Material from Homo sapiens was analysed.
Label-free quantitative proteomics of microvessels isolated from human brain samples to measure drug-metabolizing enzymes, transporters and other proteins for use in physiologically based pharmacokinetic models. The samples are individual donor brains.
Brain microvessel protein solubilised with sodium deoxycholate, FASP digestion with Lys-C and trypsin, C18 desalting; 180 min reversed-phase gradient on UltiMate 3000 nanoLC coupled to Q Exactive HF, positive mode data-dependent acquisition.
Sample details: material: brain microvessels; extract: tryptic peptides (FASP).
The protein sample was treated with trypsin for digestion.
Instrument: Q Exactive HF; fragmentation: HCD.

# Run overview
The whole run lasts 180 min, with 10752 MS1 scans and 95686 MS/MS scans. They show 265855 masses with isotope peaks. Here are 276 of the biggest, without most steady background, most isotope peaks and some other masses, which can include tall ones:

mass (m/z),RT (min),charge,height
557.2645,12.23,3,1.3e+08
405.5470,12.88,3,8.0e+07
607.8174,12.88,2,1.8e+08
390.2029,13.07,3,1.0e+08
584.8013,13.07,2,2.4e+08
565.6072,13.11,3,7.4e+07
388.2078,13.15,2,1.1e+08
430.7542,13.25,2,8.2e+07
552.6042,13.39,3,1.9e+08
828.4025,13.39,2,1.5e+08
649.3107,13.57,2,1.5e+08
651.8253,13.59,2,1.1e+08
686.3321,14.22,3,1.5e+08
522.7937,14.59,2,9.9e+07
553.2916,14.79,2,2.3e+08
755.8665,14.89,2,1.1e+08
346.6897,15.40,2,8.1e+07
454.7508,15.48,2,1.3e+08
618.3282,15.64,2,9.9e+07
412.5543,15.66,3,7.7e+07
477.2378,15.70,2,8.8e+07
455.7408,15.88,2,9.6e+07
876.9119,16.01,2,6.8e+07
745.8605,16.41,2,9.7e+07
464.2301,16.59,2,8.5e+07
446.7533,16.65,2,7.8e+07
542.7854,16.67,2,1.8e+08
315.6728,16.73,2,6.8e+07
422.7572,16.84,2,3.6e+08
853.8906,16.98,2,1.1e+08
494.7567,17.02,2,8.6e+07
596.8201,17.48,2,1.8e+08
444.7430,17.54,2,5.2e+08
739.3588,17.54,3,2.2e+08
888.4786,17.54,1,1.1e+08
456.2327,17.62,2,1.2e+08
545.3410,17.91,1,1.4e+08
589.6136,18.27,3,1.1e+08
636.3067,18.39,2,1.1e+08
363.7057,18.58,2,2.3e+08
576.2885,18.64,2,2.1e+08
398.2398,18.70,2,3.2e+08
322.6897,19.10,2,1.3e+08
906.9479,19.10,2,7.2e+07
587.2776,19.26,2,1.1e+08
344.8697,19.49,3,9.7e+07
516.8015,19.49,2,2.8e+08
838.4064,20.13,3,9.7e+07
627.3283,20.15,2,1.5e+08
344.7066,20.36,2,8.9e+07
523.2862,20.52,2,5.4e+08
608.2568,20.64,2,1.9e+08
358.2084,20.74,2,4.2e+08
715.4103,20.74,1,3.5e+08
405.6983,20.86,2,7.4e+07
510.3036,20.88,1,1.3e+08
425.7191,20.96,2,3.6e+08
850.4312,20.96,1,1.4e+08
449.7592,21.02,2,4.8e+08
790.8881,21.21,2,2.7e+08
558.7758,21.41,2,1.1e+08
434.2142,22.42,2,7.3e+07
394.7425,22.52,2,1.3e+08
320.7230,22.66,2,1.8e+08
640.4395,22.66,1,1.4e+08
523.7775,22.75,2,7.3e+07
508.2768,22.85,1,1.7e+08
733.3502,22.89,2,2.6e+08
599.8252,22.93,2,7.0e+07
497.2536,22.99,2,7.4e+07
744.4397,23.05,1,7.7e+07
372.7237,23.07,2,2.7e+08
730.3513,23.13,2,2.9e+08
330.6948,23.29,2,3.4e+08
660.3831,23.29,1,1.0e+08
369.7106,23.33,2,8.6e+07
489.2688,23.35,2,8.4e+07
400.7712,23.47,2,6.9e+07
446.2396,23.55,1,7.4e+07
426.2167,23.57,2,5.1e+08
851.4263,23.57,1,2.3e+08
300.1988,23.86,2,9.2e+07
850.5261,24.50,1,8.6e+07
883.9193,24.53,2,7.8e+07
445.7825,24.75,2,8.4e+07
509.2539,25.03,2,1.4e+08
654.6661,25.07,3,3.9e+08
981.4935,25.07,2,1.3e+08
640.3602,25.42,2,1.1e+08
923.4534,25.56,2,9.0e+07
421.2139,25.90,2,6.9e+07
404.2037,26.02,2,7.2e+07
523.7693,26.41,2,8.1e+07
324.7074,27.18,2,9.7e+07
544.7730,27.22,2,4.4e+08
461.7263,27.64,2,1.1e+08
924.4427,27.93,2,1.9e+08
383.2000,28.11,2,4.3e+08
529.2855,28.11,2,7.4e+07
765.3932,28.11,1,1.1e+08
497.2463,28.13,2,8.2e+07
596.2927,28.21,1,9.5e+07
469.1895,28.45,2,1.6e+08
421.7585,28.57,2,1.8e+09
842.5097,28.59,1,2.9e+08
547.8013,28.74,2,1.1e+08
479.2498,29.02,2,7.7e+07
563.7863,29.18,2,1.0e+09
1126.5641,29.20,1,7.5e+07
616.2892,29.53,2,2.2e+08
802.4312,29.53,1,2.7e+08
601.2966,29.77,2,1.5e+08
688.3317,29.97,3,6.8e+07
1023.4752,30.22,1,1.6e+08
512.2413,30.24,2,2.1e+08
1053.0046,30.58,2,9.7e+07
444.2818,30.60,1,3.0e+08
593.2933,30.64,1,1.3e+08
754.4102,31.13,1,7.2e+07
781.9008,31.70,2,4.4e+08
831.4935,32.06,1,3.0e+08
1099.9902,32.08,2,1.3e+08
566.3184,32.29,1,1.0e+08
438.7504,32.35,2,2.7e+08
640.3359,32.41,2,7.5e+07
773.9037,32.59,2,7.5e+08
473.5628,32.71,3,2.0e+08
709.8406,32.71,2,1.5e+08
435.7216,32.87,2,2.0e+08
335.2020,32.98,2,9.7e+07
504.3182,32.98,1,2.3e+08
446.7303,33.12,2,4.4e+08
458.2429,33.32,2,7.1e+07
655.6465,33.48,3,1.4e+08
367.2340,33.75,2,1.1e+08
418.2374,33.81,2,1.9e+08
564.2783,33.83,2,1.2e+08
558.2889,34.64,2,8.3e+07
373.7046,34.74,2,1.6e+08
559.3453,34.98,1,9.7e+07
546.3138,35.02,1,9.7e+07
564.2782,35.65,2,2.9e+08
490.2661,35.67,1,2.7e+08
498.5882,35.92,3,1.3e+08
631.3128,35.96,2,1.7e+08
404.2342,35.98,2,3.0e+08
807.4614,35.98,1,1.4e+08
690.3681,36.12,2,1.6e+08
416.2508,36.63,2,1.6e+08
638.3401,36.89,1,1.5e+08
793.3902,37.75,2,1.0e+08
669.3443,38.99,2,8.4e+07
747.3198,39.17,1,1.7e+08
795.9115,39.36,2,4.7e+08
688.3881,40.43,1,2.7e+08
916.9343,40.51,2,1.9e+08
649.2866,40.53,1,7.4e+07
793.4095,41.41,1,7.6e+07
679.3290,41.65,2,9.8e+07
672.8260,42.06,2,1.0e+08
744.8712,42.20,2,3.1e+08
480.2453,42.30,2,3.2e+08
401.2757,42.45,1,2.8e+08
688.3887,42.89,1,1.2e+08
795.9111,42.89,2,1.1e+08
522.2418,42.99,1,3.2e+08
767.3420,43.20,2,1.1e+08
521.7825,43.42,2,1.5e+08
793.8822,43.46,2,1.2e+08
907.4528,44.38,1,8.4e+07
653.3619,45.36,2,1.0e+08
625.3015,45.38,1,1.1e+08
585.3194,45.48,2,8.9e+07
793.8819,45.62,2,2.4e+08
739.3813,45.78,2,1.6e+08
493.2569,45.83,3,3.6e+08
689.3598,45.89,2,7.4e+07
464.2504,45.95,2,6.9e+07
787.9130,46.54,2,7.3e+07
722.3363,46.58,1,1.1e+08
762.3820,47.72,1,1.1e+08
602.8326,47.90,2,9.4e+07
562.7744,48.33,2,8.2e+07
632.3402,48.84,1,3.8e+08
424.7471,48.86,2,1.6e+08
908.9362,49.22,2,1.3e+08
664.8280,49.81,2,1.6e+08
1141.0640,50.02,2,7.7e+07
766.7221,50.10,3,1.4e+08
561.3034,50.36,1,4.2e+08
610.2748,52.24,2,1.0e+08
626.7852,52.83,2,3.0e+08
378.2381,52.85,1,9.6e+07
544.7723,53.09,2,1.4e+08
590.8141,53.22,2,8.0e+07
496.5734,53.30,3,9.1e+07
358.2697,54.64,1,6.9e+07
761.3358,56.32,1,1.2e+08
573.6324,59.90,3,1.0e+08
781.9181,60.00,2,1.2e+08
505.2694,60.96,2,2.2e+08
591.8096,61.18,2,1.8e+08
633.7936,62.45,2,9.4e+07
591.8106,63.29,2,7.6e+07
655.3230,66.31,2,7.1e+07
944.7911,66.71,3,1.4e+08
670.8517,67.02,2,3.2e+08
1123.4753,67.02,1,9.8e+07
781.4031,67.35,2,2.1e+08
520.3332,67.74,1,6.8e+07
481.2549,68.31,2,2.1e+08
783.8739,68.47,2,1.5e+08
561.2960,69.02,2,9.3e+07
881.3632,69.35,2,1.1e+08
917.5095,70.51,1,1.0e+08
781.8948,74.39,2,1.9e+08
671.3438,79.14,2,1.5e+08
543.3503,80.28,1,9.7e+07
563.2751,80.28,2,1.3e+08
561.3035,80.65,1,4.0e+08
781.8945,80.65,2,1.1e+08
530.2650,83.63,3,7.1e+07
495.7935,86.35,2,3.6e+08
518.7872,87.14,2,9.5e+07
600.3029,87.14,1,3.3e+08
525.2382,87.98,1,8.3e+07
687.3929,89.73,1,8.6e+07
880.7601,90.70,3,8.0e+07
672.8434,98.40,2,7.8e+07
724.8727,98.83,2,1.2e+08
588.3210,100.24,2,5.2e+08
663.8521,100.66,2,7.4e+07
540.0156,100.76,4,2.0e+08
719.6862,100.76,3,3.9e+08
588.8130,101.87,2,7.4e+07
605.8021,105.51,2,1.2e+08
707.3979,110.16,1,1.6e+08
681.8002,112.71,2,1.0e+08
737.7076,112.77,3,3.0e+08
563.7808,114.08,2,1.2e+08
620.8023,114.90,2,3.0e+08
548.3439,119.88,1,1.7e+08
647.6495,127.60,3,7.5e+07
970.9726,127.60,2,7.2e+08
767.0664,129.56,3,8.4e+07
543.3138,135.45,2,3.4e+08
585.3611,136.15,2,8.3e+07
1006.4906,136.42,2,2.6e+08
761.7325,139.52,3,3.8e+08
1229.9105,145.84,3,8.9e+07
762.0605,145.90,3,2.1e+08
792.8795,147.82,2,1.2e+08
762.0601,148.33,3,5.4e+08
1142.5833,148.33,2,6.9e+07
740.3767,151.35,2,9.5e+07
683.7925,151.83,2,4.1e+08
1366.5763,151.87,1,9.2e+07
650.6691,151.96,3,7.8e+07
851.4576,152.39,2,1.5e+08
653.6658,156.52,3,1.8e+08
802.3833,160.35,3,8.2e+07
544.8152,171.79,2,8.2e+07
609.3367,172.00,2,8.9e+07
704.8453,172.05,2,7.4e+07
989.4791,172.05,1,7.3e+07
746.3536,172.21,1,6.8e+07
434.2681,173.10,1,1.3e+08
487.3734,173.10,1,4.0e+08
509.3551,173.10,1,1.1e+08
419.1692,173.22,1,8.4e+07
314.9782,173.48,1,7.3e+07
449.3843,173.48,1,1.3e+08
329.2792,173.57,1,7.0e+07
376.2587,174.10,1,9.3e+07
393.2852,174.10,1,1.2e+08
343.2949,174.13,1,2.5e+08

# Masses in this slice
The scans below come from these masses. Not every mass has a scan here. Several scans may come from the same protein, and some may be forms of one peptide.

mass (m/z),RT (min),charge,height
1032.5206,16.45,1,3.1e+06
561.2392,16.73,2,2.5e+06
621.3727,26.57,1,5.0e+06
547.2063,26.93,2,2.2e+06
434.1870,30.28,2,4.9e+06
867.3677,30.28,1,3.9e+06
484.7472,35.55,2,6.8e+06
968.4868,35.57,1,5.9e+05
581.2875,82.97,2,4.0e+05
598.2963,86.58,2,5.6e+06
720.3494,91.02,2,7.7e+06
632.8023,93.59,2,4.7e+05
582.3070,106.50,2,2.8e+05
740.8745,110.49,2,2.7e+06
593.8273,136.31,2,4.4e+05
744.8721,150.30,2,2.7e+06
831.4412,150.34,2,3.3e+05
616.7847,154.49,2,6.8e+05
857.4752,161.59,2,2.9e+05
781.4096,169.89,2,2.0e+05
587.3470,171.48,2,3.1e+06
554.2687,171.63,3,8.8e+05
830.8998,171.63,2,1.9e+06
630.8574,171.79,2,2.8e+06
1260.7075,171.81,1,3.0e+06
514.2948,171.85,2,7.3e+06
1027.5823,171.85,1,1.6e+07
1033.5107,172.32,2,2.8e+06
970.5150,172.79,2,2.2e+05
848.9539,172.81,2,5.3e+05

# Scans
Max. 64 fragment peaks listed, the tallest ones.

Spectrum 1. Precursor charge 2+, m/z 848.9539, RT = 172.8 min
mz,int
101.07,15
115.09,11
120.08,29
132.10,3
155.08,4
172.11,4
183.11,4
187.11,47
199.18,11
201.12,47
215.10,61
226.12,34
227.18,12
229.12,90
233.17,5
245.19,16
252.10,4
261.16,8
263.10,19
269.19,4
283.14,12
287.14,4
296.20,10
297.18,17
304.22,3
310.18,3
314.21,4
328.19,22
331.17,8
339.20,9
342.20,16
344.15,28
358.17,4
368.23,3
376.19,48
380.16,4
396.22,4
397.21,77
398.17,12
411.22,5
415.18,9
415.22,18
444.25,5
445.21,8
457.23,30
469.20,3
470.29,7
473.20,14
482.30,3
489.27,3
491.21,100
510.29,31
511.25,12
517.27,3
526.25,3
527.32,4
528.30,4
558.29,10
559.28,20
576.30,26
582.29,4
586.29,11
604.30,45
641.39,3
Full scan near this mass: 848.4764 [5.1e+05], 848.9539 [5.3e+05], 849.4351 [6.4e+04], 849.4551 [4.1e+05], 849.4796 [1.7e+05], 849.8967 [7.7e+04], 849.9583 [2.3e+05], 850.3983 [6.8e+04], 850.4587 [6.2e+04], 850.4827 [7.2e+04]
Fragment assignments: 132.10: y1 +L, 245.19: y2 +I, 470.29: y4 +PQ, 527.32: y5 +G, 215.10: b2 +DV, 328.19: b3 +L, 415.22: b4 +S, 528.30: b5 +I, 641.39: b6 +I, 227.18: y2-18, 310.18: b3-18, 397.21: b4-18, 510.29: b5-18, 187.11: a2, 283.14: int. GPQ, 296.20: int. LSI-18, 314.21: int. LSI, 339.20: int. PQI, 342.20: int. IID, 344.15: int. IDD, 396.22: int. GPQI, 398.17: int. DGPQ, 415.18: int. DDLA, 457.23: int. IIDD, 101.07: imm Q
Ranking:
1. DVLSIIDDLADGPQIL (very strong)

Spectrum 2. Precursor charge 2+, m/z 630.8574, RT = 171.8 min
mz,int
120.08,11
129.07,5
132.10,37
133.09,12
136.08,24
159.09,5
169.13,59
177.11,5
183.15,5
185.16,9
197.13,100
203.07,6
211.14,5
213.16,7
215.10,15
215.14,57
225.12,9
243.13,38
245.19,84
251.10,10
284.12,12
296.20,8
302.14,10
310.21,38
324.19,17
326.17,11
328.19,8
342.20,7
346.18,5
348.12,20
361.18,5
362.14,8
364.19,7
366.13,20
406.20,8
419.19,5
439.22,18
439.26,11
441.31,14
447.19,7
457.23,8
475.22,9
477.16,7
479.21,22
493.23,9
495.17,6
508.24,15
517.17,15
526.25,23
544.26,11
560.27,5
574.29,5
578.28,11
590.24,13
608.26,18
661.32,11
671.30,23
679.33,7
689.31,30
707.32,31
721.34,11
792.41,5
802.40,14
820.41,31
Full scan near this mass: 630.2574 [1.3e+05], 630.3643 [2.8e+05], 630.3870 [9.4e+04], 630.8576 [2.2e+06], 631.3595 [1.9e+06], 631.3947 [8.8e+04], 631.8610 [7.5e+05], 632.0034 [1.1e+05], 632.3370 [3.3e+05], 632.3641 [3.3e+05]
Fragment assignments: 132.10: y1 +L, 245.19: y2 +I, 441.31: y4 +PV, 243.13: b2 +EI, 342.20: b3 +V, 457.23: b4 +D, 544.26: b5 +S, 707.32: b6 +Y, 820.41: b7 +L, 225.12: b2-18, 324.19: b3-18, 439.22: b4-18, 526.25: b5-18, 689.31: b6-18, 802.40: b7-18, 215.14: a2, 679.33: a6, 792.41: a7, 169.13: int. PV-28, 183.15: int. LP-28, 185.16: int. IV-28, 197.13: int. PV, 203.07: int. DS, 211.14: int. LP, 213.16: int. IV, 215.10: int. VD, 251.10: int. SY, 284.12: int. VDS-18, 302.14: int. VDS, 310.21: int. LPV, 328.19: int. IVD, 346.18: int. SYL-18, 348.12: int. DSY-18, 364.19: int. SYL, 366.13: int. DSY, 479.21: int. DSYL, 136.08: imm Y
Ranking:
1. EIVDSYLPVIL (very strong)

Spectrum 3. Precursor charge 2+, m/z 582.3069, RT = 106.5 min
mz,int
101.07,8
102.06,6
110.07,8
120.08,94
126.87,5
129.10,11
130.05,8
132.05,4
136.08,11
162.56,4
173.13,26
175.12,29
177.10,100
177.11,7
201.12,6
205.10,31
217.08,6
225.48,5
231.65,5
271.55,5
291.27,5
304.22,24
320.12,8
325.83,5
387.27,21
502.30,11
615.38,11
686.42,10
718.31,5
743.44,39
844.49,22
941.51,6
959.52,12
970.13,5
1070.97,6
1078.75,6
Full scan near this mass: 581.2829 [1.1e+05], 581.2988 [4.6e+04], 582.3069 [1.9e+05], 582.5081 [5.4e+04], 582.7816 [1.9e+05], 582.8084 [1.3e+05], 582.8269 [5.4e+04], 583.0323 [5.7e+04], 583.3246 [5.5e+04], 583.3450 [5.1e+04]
Fragment assignments: 175.12: y1 +R, 387.27: y3 +VI, 502.30: y4 +D, 615.38: y5 +L, 686.42: y6 +A, 743.44: y7 +G, 844.49: y8 +T, 959.52: y9 +D, 205.10: b2 +GF, 320.12: b3 +D, 941.51: y9-18, 177.10: a2, 217.08: int. DT, 120.08: imm F
Ranking:
1. GFDTGALDVIR (very strong)

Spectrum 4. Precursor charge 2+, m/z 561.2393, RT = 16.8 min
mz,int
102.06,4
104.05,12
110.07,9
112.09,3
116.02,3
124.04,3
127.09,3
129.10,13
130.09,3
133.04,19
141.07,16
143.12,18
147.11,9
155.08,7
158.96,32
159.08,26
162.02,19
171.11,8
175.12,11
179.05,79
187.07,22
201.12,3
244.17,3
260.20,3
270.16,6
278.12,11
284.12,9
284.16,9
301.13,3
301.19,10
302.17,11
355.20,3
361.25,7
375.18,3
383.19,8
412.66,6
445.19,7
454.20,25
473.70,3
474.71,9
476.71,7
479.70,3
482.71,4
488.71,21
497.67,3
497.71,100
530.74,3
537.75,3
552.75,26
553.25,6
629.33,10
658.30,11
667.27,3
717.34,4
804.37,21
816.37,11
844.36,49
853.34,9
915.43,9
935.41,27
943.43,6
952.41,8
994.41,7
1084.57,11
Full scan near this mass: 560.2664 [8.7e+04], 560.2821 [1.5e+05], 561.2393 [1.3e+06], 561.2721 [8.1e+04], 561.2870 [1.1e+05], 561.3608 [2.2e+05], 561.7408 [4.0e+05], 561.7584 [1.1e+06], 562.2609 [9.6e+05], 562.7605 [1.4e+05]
Fragment assignments: 179.05: y1 +C(cam), 278.12: y2 +V, 717.34: y6, 804.37: y7 +S, 935.41: y8 +M, 187.07: b2 +GE, 658.30: b6, 844.36: b8 +GE, 943.43: b9 +V, 159.08: a2, 816.37: a8, 915.43: a9, 284.12: int. PGE, 375.18: int. MSR, 383.19: int. PGEV, 102.06: imm E, 104.05: imm M, 112.09: imm R-17, 133.04: imm C(cam)
Ranking:
1. GEMSRPGEVC(cam) (very strong)

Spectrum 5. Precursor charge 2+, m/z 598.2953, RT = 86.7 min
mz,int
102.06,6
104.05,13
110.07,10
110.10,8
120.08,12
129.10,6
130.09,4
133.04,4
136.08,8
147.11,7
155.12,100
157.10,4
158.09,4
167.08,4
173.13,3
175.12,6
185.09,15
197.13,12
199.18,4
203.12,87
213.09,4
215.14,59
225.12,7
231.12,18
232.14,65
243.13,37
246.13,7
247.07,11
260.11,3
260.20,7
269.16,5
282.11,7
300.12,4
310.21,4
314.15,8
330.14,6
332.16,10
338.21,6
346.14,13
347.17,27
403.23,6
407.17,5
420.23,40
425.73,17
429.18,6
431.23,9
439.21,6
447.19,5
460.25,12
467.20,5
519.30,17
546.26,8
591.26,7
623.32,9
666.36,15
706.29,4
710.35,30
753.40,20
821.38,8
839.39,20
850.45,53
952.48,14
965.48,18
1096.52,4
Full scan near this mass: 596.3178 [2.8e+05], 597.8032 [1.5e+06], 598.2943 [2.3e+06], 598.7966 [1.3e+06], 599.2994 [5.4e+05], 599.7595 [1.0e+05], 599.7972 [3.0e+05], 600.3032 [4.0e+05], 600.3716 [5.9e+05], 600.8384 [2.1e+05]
Fragment assignments: 147.11: y1 +K, 260.20: y2 +L, 420.23: y3 +C(cam), 519.30: y4 +V, 666.36: y5 +F, 753.40: y6 +S, 850.45: y7 +P, 425.73: y7^2+, 965.48: y8 +D, 1096.52: y9 +M, 231.12: b2 +VM, 346.14: b3 +D, 129.10: y1-18, 130.09: y1-17, 203.12: a2, 282.11: int. DPS-18, 300.12: int. DPS, 314.15: int. PSF-18, 332.16: int. PSF, 407.17: int. FVC(cam), 431.23: int. PSFV, 447.19: int. DPSF, 591.26: int. PSFVC(cam), 104.05: imm M, 120.08: imm F, 133.04: imm C(cam)
Ranking:
1. VMDPSFVC(cam)LK (very strong)

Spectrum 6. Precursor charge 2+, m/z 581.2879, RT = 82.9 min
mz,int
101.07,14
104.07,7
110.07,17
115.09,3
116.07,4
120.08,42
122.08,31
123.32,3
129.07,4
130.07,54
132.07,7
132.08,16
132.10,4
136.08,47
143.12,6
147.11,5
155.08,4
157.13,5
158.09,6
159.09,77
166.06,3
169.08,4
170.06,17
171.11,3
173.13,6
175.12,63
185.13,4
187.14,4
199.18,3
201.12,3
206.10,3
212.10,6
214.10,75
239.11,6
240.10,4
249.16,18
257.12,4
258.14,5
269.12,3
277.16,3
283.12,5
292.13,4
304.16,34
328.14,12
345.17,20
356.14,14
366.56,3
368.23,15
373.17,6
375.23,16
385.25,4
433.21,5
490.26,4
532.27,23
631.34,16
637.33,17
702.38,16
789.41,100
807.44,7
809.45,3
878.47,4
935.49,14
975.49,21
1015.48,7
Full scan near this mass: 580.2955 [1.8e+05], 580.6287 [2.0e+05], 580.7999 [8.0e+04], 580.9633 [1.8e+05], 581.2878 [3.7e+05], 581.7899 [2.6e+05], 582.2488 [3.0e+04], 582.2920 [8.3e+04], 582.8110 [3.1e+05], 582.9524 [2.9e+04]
Fragment assignments: 175.12: y1 +R, 304.16: y2 +E, 433.21: y3 +E, 532.27: y4 +V, 631.34: y5 +V, 702.38: y6 +A, 789.41: y7 +S, 975.49: y8 +W, 373.17: b2 +WW, 158.09: y1-17, 345.17: a2, 143.12: int. AV-28, 171.11: int. AV, 258.14: int. SAV, 159.09: imm W
Ranking:
1. WWSAVVEER (very strong)

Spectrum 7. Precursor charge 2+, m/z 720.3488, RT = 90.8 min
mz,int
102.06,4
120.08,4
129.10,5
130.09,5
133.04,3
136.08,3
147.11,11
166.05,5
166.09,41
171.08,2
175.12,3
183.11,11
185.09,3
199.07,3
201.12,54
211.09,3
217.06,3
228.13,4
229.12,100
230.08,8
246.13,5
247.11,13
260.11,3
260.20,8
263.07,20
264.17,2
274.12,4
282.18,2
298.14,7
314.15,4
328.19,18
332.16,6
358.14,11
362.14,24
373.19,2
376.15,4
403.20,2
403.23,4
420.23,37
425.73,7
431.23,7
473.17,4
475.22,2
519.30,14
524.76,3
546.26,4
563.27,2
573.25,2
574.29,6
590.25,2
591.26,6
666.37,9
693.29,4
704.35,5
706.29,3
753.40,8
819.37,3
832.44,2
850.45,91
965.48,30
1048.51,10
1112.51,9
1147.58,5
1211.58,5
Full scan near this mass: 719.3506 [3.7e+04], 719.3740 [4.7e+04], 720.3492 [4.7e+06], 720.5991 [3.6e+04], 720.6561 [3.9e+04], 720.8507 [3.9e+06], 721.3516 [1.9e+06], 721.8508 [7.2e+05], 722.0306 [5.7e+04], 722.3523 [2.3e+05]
Compared with scan 5, this peptide measures about 244.11 Da heavier. Shared peaks include that scan's y2, y3, y4, y5, y6, y7, y7^2+ and y8. Moved by the same mass: that scan's b2 to 475.22 (b4 here), b3 to 590.25 (b5 here).
Fragment assignments: 147.11: y1 +K, 260.20: y2 +L, 420.23: y3 +C(cam), 519.30: y4 +V, 666.37: y5 +F, 753.40: y6 +S, 850.45: y7 +P, 425.73: y7^2+, 965.48: y8 +D, 1112.51: y9 +M(ox), 1211.58: y10 +V, 229.12: b2 +VE, 328.19: b3 +V, 475.22: b4 +M(ox), 590.25: b5 +D, 129.10: y1-18, 130.09: y1-17, 403.20: y3-17, 832.44: y7-18, 1048.51: y9-64, 1147.58: y10-64, 201.12: a2, 185.09: int. PS, 246.13: int. C(cam)L-28, 247.11: int. VM(ox), 260.11: int. VC(cam), 263.07: int. M(ox)D, 274.12: int. C(cam)L, 314.15: int. PSF-18, 332.16: int. PSF, 358.14: int. EVM(ox)-18, 362.14: int. VM(ox)D, 373.19: int. VC(cam)L, 376.15: int. EVM(ox), 431.23: int. PSFV, 591.26: int. PSFVC(cam), 704.35: int. PSFVC(cam)L, 102.06: imm E, 120.08: imm F, 133.04: imm C(cam)
Ranking:
1. VEVM(ox)DPSFVC(cam)LK (very strong)

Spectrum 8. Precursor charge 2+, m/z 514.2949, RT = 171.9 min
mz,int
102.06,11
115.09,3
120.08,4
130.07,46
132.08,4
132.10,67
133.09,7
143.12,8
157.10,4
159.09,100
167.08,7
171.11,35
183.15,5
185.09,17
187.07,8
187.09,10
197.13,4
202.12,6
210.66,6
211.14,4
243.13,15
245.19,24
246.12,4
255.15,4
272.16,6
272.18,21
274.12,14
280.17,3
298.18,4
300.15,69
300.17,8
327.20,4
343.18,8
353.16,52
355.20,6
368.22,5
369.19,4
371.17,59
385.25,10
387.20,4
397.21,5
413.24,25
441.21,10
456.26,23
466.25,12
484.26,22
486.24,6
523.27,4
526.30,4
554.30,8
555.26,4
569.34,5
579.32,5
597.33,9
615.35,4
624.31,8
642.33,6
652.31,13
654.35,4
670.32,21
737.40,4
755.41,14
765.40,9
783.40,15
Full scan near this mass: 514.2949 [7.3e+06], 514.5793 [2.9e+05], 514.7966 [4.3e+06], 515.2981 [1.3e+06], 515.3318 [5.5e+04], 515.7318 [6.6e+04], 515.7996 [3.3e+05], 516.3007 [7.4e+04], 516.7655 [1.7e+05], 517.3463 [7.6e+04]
Fragment assignments: 132.10: y1 +L, 245.19: y2 +I, 615.35: y5 +PSW, 171.11: b2 +LG, 300.15: b3 +E, 413.24: b4 +L, 597.33: b6 +PS, 783.40: b7 +W, 579.32: b6-18, 765.40: b7-18, 143.12: a2, 272.16: a3, 385.25: a4, 755.41: a7, 157.10: int. PS-28, 167.08: int. PS-18, 183.15: int. LP-28, 185.09: int. PS, 187.07: int. GE, 211.14: int. LP, 243.13: int. EL, 246.12: int. SW-28, 272.18: int. WI-28, 274.12: int. SW, 280.17: int. LPS-18, 298.18: int. LPS, 300.17: int. WI, 353.16: int. PSW-18, 369.19: int. SWI-18, 371.17: int. PSW, 387.20: int. SWI, 397.21: int. GELP, 484.26: int. LPSW, 102.06: imm E, 159.09: imm W
Ranking:
1. LGELPSWIL (very strong)

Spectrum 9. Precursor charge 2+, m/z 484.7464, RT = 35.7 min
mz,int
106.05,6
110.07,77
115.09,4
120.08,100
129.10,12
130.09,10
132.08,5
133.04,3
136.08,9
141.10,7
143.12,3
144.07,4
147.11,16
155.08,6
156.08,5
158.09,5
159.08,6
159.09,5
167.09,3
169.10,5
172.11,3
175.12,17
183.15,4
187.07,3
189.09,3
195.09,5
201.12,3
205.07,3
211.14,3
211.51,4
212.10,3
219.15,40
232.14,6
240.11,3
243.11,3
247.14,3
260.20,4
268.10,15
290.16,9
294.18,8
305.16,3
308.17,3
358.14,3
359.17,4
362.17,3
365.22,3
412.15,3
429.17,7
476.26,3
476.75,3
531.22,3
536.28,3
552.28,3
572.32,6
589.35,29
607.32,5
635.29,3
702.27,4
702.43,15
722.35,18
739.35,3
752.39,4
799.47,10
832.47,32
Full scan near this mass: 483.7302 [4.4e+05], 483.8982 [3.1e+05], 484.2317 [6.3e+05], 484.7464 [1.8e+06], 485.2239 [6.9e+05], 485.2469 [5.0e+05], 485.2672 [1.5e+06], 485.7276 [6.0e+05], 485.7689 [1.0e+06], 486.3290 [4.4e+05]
Fragment assignments: 147.11: y1 +K, 294.18: y2 +F, 365.22: y3 +A, 536.28: y5 +GN, 607.32: y6 +A, 722.35: y7 +D, 247.14: b2 +FV, 362.17: b3 +D, 129.10: y1-18, 130.09: y1-17, 219.15: a2, 243.11: int. AGN, 358.14: int. DAGN, 120.08: imm F
Ranking:
1. FVDAGNAFK (strong)

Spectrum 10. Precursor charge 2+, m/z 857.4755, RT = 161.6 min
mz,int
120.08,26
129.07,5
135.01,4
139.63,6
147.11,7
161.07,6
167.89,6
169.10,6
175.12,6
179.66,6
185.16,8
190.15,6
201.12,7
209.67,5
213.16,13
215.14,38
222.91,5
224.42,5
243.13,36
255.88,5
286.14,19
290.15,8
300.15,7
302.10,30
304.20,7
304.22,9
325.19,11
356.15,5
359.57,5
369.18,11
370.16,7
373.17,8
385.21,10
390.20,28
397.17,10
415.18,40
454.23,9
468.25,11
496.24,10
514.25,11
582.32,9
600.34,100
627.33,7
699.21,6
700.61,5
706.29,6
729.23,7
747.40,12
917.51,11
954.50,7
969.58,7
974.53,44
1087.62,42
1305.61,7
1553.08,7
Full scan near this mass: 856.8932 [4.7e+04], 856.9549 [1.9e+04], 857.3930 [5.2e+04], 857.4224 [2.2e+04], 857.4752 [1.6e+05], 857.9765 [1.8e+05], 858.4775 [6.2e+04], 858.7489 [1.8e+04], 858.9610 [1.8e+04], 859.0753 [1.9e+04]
Fragment assignments: 147.11: y1 +K, 390.20: y3 +NE, 600.34: y5 +PI, 747.40: y6 +F, 917.51: y8 +GL, 974.53: y9 +G, 1087.62: y10 +L, 243.13: b2 +IE, 300.15: b3 +G, 415.18: b4 +D, 373.17: y3-17, 582.32: y5-18, 397.17: b4-18, 215.14: a2, 185.16: int. LV-28, 213.16: int. LV, 286.14: int. GDL, 302.10: int. EGD, 325.19: int. PIN, 385.21: int. GDLV, 454.23: int. PINE, 120.08: imm F
Ranking:
1. IEGDLVLGGLFPINEK (strong)

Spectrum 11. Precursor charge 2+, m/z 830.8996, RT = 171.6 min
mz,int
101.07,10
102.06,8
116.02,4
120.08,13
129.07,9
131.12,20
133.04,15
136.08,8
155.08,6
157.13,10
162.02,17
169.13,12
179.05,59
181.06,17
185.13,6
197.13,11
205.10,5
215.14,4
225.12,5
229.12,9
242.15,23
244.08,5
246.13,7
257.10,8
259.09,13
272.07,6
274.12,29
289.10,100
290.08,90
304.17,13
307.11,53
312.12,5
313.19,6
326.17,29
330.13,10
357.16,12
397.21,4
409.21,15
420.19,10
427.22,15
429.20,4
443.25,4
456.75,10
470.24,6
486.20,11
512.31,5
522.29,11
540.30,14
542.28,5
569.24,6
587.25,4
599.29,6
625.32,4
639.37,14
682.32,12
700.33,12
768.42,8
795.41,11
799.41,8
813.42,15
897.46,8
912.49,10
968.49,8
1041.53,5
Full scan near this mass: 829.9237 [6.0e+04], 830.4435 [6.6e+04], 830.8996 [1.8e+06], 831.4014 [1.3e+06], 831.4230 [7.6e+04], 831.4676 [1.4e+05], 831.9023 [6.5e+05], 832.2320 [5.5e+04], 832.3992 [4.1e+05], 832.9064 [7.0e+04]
Fragment assignments: 179.05: y1 +C(cam), 307.11: y2 +Q, 420.19: y3 +I, 274.12: b2 +IC(cam), 470.24: b4 +PV, 599.29: b5 +E, 700.33: b6 +T, 813.42: b7 +L, 912.49: b8 +V, 1041.53: b9 +E, 289.10: y2-18, 290.08: y2-17, 682.32: b6-18, 795.41: b7-18, 246.13: a2, 312.12: int. EEA-18, 313.19: int. AIQ, 326.17: int. PVE, 330.13: int. EEA, 357.16: int. C(cam)PV, 427.22: int. PVET, 429.20: int. VEEA, 443.25: int. VETL, 486.20: int. C(cam)PVE, 540.30: int. PVETL, 639.37: int. PVETLV, 101.07: imm Q, 102.06: imm E, 133.04: imm C(cam)
Ranking:
1. IC(cam)PVETLVEEAIQC(cam) (very strong)

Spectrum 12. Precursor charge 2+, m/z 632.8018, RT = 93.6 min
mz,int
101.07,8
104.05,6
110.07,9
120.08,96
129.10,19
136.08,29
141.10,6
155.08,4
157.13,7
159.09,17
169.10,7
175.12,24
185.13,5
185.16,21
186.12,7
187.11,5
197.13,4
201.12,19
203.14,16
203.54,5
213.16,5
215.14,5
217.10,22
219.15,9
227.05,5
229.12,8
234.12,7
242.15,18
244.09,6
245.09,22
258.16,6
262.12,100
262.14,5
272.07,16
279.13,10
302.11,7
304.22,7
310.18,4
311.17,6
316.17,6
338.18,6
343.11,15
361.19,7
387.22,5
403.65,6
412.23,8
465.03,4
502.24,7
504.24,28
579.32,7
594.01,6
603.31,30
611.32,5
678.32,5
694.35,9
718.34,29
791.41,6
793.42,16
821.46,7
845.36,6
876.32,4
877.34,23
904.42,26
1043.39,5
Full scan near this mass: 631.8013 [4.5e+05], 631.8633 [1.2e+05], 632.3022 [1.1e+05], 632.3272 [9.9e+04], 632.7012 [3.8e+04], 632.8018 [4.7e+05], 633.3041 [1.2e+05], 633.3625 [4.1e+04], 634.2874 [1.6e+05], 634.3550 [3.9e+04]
Fragment assignments: 262.14: y2 +DK, 504.24: y5 +GGQ, 603.31: y6 +V, 718.34: y7 +D, 904.42: y8 +W, 502.24: y9^2+ +V, 262.12: b2 +FN, 361.19: b3 +V, 129.10: y1-18, 245.09: b2-17, 234.12: a2, 244.09: int. QD, 302.11: int. WD, 101.07: imm Q, 120.08: imm F, 159.09: imm W
Ranking:
1. FNVWDVGGQDK (very strong)

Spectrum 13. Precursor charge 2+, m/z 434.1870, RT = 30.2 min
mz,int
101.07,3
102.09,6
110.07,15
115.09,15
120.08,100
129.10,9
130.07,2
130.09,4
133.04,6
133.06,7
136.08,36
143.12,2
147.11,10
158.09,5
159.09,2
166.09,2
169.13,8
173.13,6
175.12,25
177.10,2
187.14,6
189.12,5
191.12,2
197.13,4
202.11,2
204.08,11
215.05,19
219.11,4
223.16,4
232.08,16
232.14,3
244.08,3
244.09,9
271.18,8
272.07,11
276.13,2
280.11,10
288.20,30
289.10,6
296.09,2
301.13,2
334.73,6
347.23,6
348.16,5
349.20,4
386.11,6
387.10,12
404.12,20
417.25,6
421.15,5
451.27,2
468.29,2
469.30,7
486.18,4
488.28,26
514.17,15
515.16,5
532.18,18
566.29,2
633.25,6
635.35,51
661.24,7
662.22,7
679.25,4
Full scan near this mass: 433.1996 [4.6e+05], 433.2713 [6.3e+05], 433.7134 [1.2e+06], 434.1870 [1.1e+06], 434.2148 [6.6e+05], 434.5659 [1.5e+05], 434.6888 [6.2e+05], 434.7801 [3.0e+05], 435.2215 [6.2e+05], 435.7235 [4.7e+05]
Fragment assignments: 189.12: y2 +VA, 289.10: b2 +QC(cam), 404.12: b3 +D, 532.18: b4 +Q, 679.25: b5 +F, 272.07: b2-17, 386.11: b3-18, 387.10: b3-17, 514.17: b4-18, 515.16: b4-17, 661.24: b5-18, 662.22: b5-17, 101.07: a1, 120.08: imm F, 133.04: imm C(cam)
Ranking:
1. QC(cam)DQFVA (strong)

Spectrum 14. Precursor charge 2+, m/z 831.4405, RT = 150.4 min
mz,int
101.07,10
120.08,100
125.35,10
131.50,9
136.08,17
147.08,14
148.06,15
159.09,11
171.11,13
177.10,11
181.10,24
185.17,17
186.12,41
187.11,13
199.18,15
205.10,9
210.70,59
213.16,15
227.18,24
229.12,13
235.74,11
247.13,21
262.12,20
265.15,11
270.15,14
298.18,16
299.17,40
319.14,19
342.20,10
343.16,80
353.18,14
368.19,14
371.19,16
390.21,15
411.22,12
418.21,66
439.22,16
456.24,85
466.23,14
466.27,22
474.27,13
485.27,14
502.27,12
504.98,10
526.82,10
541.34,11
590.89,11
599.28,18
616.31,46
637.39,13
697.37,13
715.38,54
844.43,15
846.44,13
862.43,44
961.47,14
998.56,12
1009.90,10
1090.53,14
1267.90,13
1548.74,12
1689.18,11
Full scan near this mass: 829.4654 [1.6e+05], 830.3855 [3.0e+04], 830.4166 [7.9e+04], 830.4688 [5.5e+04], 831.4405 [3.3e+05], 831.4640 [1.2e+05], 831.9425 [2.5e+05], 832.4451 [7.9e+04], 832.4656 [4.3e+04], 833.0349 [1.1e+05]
Fragment assignments: 148.06: y1 +E, 247.13: y2 +V, 862.43: y8, 171.11: b2 +LG, 299.17: b3 +Q, 485.27: b5 +SV, 998.56: b10, 229.12: y2-18, 343.16: y3-18, 844.43: y8-18, 368.19: b4-18, 298.18: int. PTV, 319.14: int. GFN, 418.21: int. VGFN, 502.27: int. PTVGF, 616.31: int. PTVGFN, 101.07: imm Q, 120.08: imm F
Ranking:
1. LGQSVTTIPTVGFNVE (strong)

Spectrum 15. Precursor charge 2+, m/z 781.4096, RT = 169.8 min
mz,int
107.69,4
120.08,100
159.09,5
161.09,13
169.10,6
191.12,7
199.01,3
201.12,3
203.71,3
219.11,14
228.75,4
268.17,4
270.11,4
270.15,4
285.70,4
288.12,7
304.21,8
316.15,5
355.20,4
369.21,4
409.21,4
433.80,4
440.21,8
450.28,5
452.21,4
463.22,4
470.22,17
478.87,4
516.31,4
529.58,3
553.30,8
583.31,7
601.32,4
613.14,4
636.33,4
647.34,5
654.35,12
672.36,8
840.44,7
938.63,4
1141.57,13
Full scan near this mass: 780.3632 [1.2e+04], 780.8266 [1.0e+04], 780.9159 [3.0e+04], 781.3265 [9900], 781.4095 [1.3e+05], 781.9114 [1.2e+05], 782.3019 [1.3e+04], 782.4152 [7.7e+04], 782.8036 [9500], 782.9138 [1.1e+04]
Fragment assignments: 161.09: y2 +AA, 288.12: b3 +EGT, 672.36: b7, 840.44: b9 +PA, 1141.57: b12 +VSD, 270.11: b3-18, 440.21: b5-18, 553.30: b6-18, 654.35: b7-18, 169.10: int. PA, 191.12: int. FA-28, 219.11: int. FA, 268.17: int. PAV, 270.15: int. TPA, 316.15: int. SDL, 355.20: int. PAVS, 369.21: int. GLTP, 463.22: int. SDLF, 470.22: int. PAVSD, 583.31: int. PAVSDL, 120.08: imm F
Ranking:
1. EGTLGLTPAVSDLFAA (strong)

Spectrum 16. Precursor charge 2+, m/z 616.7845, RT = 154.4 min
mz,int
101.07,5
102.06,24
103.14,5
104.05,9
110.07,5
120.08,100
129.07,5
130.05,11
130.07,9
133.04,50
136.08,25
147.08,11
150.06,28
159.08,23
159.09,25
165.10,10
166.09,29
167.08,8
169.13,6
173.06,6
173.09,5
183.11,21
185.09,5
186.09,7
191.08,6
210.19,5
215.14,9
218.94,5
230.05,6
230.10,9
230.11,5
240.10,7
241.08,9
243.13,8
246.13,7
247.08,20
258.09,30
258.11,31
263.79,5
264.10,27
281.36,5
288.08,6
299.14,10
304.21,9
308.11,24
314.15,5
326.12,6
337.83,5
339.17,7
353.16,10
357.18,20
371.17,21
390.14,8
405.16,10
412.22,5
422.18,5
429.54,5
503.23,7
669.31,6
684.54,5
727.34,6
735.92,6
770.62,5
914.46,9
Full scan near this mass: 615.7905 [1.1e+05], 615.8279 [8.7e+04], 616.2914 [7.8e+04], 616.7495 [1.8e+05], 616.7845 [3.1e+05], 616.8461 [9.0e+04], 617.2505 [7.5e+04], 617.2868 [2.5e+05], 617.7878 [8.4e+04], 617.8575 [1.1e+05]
Fragment assignments: 150.06: y1 +M, 264.10: y2 +N, 258.11: b2 +QE, 357.18: b3 +V, 727.34: b6 +PSW, 247.08: y2-17, 240.10: b2-18, 241.08: b2-17, 339.17: b3-18, 101.07: a1, 230.11: a2, 353.16: int. PSW-18, 371.17: int. PSW, 102.06: imm E, 104.05: imm M, 159.09: imm W
Ranking:
1. QEVPSWLENM (very strong)

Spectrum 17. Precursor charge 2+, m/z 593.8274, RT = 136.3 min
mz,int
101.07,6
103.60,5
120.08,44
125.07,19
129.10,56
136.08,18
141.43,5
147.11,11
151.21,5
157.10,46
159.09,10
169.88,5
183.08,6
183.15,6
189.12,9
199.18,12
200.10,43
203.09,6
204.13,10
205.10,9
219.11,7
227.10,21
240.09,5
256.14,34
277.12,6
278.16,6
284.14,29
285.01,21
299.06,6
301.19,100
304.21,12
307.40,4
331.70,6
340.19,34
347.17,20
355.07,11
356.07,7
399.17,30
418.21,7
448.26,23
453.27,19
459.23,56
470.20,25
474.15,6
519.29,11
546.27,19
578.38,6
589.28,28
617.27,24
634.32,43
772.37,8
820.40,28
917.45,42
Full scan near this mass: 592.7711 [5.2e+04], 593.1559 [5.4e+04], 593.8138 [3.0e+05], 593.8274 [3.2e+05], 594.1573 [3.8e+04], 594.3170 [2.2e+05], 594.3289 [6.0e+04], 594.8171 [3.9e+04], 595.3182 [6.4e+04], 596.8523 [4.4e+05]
Fragment assignments: 189.12: y2 +IG, 200.10: b2 +AQ, 347.17: b3 +F, 418.21: b4 +A, 546.27: b5 +Q, 772.37: b7 +PE, 183.08: b2-17, 101.07: imm Q, 120.08: imm F
Ranking:
1. AQFAQPEILIG (strong)

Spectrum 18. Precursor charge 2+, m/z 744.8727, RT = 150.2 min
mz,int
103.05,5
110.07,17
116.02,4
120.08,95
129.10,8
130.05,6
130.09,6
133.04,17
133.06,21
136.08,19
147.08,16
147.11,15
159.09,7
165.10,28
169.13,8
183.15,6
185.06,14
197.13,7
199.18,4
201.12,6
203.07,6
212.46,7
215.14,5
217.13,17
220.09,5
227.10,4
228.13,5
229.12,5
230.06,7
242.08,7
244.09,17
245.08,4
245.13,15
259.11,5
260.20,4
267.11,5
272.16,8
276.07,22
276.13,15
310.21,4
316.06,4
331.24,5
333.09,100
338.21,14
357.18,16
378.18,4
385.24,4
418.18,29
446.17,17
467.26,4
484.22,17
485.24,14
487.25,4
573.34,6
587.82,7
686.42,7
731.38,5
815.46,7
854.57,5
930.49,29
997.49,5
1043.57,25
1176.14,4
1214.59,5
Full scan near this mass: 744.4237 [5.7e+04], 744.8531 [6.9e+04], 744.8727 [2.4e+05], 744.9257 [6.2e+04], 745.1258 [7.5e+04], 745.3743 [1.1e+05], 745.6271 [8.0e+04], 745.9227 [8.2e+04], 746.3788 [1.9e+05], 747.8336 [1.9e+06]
Fragment assignments: 147.11: y1 +K, 260.20: y2 +L, 331.24: y3 +A, 573.34: y5 +NQ, 686.42: y6 +L, 815.46: y7 +E, 930.49: y8 +D, 1043.57: y9 +I, 276.07: b2 +C(cam)D, 333.09: b3 +G, 446.17: b4 +L, 129.10: y1-18, 130.09: y1-17, 133.04: a1, 418.18: a4, 357.18: int. ELN
Ranking:
1. C(cam)DGLIDELNQALK (very strong)

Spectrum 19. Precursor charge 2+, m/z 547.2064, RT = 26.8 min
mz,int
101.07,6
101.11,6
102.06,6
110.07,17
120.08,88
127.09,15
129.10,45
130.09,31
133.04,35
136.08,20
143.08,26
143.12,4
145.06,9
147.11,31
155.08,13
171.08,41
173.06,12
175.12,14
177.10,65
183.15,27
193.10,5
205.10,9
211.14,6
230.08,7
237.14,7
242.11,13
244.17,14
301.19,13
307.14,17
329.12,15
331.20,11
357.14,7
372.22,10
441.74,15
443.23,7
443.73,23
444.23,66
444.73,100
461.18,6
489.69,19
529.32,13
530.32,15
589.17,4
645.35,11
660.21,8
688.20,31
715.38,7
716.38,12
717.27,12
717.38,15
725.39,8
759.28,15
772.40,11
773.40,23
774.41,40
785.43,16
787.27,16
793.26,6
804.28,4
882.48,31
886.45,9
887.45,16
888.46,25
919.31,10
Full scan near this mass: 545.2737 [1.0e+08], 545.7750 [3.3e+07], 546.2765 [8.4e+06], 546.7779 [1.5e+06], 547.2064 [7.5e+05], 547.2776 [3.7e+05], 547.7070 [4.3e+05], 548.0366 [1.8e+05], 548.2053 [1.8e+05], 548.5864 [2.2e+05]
Fragment assignments: 147.11: y1 +K, 307.14: y2 +C(cam), 717.27: y5 +C(cam)E(na)V, 461.18: y7^2+ +GF, 489.69: y8^2+ +G, 173.06: b2 +DG, 230.08: b3 +G, 688.20: b6 +FC(cam)E(na), 787.27: b7 +V, 129.10: y1-18, 130.09: y1-17, 145.06: a2, 660.21: a6, 759.28: a7, 101.11: imm K, 120.08: imm F, 133.04: imm C(cam)
Ranking:
1. DGGFC(cam)EVC(cam)K, carrying a sodium ion in place of a proton (+21.982 Da) at an undetermined site (strong)

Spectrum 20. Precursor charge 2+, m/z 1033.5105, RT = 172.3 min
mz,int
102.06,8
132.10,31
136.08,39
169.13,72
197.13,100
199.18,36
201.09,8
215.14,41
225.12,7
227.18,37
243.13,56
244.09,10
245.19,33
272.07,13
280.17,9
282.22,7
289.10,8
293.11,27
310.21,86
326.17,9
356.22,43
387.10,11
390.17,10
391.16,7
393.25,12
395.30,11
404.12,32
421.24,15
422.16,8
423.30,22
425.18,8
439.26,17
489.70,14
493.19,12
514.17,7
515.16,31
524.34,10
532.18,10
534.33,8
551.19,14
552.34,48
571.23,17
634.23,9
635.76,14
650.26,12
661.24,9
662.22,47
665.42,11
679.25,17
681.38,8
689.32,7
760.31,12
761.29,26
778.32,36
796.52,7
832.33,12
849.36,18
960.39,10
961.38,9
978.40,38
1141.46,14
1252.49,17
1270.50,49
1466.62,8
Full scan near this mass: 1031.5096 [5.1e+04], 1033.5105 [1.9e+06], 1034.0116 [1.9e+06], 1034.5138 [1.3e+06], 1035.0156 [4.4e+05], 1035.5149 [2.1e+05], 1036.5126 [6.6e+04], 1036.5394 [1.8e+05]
Relative to scan 13, this peptide measures about 1198.65 Da heavier. The peaks in common include that scan's b2, b3, b4 and b5.
Fragment assignments: 132.10: y1 +L, 245.19: y2 +I, 796.52: y7, 289.10: b2 +QC(cam), 404.12: b3 +D, 532.18: b4 +Q, 679.25: b5 +F, 778.32: b6 +V, 849.36: b7 +A, 978.40: b8 +E, 1141.46: b9 +Y, 1270.50: b10 +E, 1466.62: b12 +PV, 227.18: y2-18, 356.22: y3-18, 272.07: b2-17, 387.10: b3-17, 514.17: b4-18, 515.16: b4-17, 661.24: b5-18, 662.22: b5-17, 760.31: b6-18, 761.29: b6-17, 832.33: b7-17, 960.39: b8-18, 961.38: b8-17, 1252.49: b10-18, 169.13: int. PV-28, 197.13: int. PV, 201.09: int. AE, 215.14: int. IE-28, 225.12: int. IE-18, 243.13: int. IE, 244.09: int. DQ, 293.11: int. EY, 310.21: int. PVL, 326.17: int. EPV, 390.17: int. YEP, 391.16: int. DQF, 422.16: int. EYE, 423.30: int. PVLI, 439.26: int. EPVL, 493.19: int. AEYE, 551.19: int. C(cam)DQF, 552.34: int. PVLIE, 665.42: int. PVLIEI, 102.06: imm E, 136.08: imm Y
Ranking:
1. QC(cam)DQFVAEYEPVLIEIL (very strong)

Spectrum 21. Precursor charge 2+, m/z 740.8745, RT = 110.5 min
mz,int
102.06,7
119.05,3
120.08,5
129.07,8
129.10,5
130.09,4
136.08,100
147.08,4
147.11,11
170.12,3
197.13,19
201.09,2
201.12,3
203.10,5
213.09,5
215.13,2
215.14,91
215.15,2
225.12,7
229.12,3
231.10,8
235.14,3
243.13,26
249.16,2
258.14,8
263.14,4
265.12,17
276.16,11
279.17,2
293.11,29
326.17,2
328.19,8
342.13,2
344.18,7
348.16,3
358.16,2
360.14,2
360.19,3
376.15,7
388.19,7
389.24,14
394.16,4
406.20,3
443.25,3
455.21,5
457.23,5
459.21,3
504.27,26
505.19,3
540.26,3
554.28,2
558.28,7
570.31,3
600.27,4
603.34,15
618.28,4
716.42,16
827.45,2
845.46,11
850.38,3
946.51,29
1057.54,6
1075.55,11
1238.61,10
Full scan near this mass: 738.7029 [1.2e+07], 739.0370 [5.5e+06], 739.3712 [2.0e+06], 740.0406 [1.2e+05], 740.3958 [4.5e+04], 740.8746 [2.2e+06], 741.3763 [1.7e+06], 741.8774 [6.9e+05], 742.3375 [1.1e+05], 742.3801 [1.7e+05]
Fragment assignments: 147.11: y1 +K, 276.16: y2 +E, 389.24: y3 +I, 504.27: y4 +D, 603.34: y5 +V, 716.42: y6 +L, 845.46: y7 +E, 946.51: y8 +T, 1075.55: y9 +E, 1238.61: y10 +Y, 243.13: b2 +EI, 406.20: b3 +Y, 129.10: y1-18, 130.09: y1-17, 258.14: y2-18, 827.45: y7-18, 1057.54: y9-18, 225.12: b2-18, 388.19: b3-18, 618.28: b5-18, 102.06: a1, 215.14: a2, 201.12: int. DI-28, 203.10: int. ET-28, 213.09: int. ET-18, 229.12: int. DI, 231.10: int. ET, 265.12: int. YE-28, 293.11: int. YE, 326.17: int. TEL-18, 328.19: int. LVD, 342.13: int. ETE-18, 344.18: int. TEL, 358.16: int. DIE, 360.14: int. ETE, 376.15: int. YET-18, 394.16: int. YET, 443.25: int. TELV, 457.23: int. ELVD, 136.08: imm Y
Ranking:
1. EIYETELVDIEK (very strong)

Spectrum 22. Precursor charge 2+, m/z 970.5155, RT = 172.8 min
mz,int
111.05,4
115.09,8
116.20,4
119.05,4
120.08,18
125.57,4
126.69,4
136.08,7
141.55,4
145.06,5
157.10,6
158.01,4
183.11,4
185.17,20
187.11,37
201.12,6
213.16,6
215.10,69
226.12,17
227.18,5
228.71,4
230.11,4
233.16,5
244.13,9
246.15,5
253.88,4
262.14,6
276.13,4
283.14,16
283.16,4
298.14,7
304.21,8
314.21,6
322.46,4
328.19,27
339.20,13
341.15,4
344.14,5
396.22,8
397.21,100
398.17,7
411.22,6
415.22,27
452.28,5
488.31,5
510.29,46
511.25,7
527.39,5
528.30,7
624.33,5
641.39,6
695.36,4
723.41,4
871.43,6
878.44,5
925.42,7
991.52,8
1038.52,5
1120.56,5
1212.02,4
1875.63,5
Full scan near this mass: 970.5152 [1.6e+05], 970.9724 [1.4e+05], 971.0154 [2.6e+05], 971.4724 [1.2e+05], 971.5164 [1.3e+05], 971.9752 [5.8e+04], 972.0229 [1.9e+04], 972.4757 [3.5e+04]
Compared with scan 1, the neutral mass is about 243.12 Da heavier. The two peak together, so the shorter may have broken off the longer in the ion source. The peaks in common include scan 1's b2, b3, b4, b5 and b6.
Fragment assignments: 262.14: y3 +VGS, 215.10: b2 +DV, 328.19: b3 +L, 415.22: b4 +S, 528.30: b5 +I, 641.39: b6 +I, 871.43: b8 +DD, 145.06: y2-18, 244.13: y3-18, 397.21: b4-18, 510.29: b5-18, 187.11: a2, 157.10: int. VG, 183.11: int. LS-18, 185.17: int. VL-28, 201.12: int. LS, 213.16: int. VL, 226.12: int. PQ, 227.18: int. II, 283.14: int. GPQ, 314.21: int. LSI, 339.20: int. PQI, 341.15: int. ADGP, 344.14: int. IDD, 396.22: int. GPQI, 398.17: int. DGPQ, 452.28: int. PQIL
Ranking:
1. DVLSIIDDLADGPQILVGS (strong)

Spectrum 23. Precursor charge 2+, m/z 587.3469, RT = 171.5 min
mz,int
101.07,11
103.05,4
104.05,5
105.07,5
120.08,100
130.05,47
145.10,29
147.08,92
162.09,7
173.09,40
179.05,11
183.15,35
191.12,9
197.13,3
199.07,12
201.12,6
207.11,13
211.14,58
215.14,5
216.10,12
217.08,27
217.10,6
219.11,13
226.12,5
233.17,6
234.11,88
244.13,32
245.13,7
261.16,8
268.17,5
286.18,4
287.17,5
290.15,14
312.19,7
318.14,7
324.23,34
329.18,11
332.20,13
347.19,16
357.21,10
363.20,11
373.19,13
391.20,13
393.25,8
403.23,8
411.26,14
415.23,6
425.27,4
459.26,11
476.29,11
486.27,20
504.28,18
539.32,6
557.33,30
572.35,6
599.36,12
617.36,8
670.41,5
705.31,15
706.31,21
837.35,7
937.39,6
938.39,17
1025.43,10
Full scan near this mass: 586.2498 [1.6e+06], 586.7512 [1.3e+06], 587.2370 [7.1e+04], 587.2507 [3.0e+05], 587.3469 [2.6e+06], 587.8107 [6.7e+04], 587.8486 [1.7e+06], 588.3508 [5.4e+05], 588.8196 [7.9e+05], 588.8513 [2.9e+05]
Fragment assignments: 147.08: y1 +Q, 234.11: y2 +S, 347.19: y3 +L, 557.33: y5 +PI, 670.41: y6 +L, 173.09: b2 +TA, 244.13: b3 +A, 391.20: b4 +F, 504.28: b5 +L, 617.36: b6 +L, 130.05: y1-17, 216.10: y2-18, 217.08: y2-17, 329.18: y3-18, 539.32: y5-18, 226.12: b3-18, 373.19: b4-18, 486.27: b5-18, 599.36: b6-18, 145.10: a2, 363.20: a4, 476.29: a5, 183.15: int. LP-28, 191.12: int. AF-28, 201.12: int. LS, 211.14: int. LP, 219.11: int. AF, 233.17: int. FL-28, 261.16: int. FL, 290.15: int. AAF, 324.23: int. LLP, 332.20: int. AFL, 403.23: int. AAFL, 411.26: int. PILS, 101.07: imm Q, 120.08: imm F
Ranking:
1. TAAFLLPILSQ (very strong)

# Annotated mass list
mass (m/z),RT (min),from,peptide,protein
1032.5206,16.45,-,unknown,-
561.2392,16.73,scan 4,GEMSRPGEVC(cam),PSAP
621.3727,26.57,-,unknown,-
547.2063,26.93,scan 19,"DGGFC(cam)EVC(cam)K, carrying a sodium ion in place of a proton (+21.982 Da) at an undetermined site",PSAP
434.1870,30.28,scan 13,QC(cam)DQFVA,PSAP
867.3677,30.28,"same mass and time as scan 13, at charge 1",QC(cam)DQFVA,PSAP
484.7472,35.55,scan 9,FVDAGNAFK,NAPA
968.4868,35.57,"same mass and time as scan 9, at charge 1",FVDAGNAFK,NAPA
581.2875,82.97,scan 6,WWSAVVEER,EPB42
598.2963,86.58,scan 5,VMDPSFVC(cam)LK,PSAP
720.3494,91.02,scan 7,VEVM(ox)DPSFVC(cam)LK,PSAP
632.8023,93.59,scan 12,FNVWDVGGQDK,ARF6
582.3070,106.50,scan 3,GFDTGALDVIR,RO60
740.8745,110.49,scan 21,EIYETELVDIEK,NAPA (or a close relative)
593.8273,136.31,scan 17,AQFAQPEILIG,ECHS1
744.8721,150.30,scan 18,C(cam)DGLIDELNQALK,ECHS1
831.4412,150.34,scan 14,LGQSVTTIPTVGFNVE,ARF6
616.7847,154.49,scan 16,QEVPSWLENM,DDX3X (or a close relative)
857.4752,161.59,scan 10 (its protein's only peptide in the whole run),IEGDLVLGGLFPINEK,GRM3 (rests on one peptide)
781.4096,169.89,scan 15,EGTLGLTPAVSDLFAA,EPB42
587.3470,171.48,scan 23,TAAFLLPILSQ,DDX3X (or a close relative)
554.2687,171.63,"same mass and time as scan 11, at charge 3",IC(cam)PVETLVEEAIQC(cam),ECHS1
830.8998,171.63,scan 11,IC(cam)PVETLVEEAIQC(cam),ECHS1
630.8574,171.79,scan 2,EIVDSYLPVIL,PSAP
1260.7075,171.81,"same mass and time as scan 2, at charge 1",EIVDSYLPVIL,PSAP
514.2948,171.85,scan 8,LGELPSWIL,ATP5MF
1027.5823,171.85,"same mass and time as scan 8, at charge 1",LGELPSWIL,ATP5MF
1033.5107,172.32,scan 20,QC(cam)DQFVAEYEPVLIEIL,PSAP
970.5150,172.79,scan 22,DVLSIIDDLADGPQILVGS,ABHD10
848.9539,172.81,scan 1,DVLSIIDDLADGPQIL,ABHD10

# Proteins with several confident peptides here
- Scans 1 and 22: 2 peptides of Palmitoyl-protein thioesterase ABHD10, mitochondrial (ABHD10, Q9NUJ1). These scans cover residues 133-151 of its 306 residues.
- Scans 2, 4, 5, 7, 13, 19 and 20: 7 peptides of Prosaposin (PSAP, P07602). These scans cover residues 108-118, 123-132, 405-413 and 450-478 of its 524 residues.
- Scans 6 and 15: 2 peptides of Protein 4.2 (EPB42, P16452). These scans cover residues 89-97 and 373-388 of its 691 residues.
- Scans 9 and 21: 2 peptides of Alpha-soluble NSF attachment protein (NAPA, P54920). These scans cover residues 85-93 and 129-140 of its 295 residues. 1 of the peptides could also come from a close relative.
- Scans 11, 17 and 18: 3 peptides of Enoyl-CoA hydratase, mitochondrial (ECHS1, P30084). These scans cover residues 62-74, 158-168 and 212-225 of its 290 residues.
- Scans 12 and 14: 2 peptides of ADP-ribosylation factor 6 (ARF6, P62330). These scans cover residues 35-50 and 59-69 of its 175 residues.
- Scans 16 and 23: 2 peptides of ATP-dependent RNA helicase DDX3X (DDX3X, O00571). These scans cover residues 231-241 and 565-574 of its 662 residues. Each could also come from a close relative.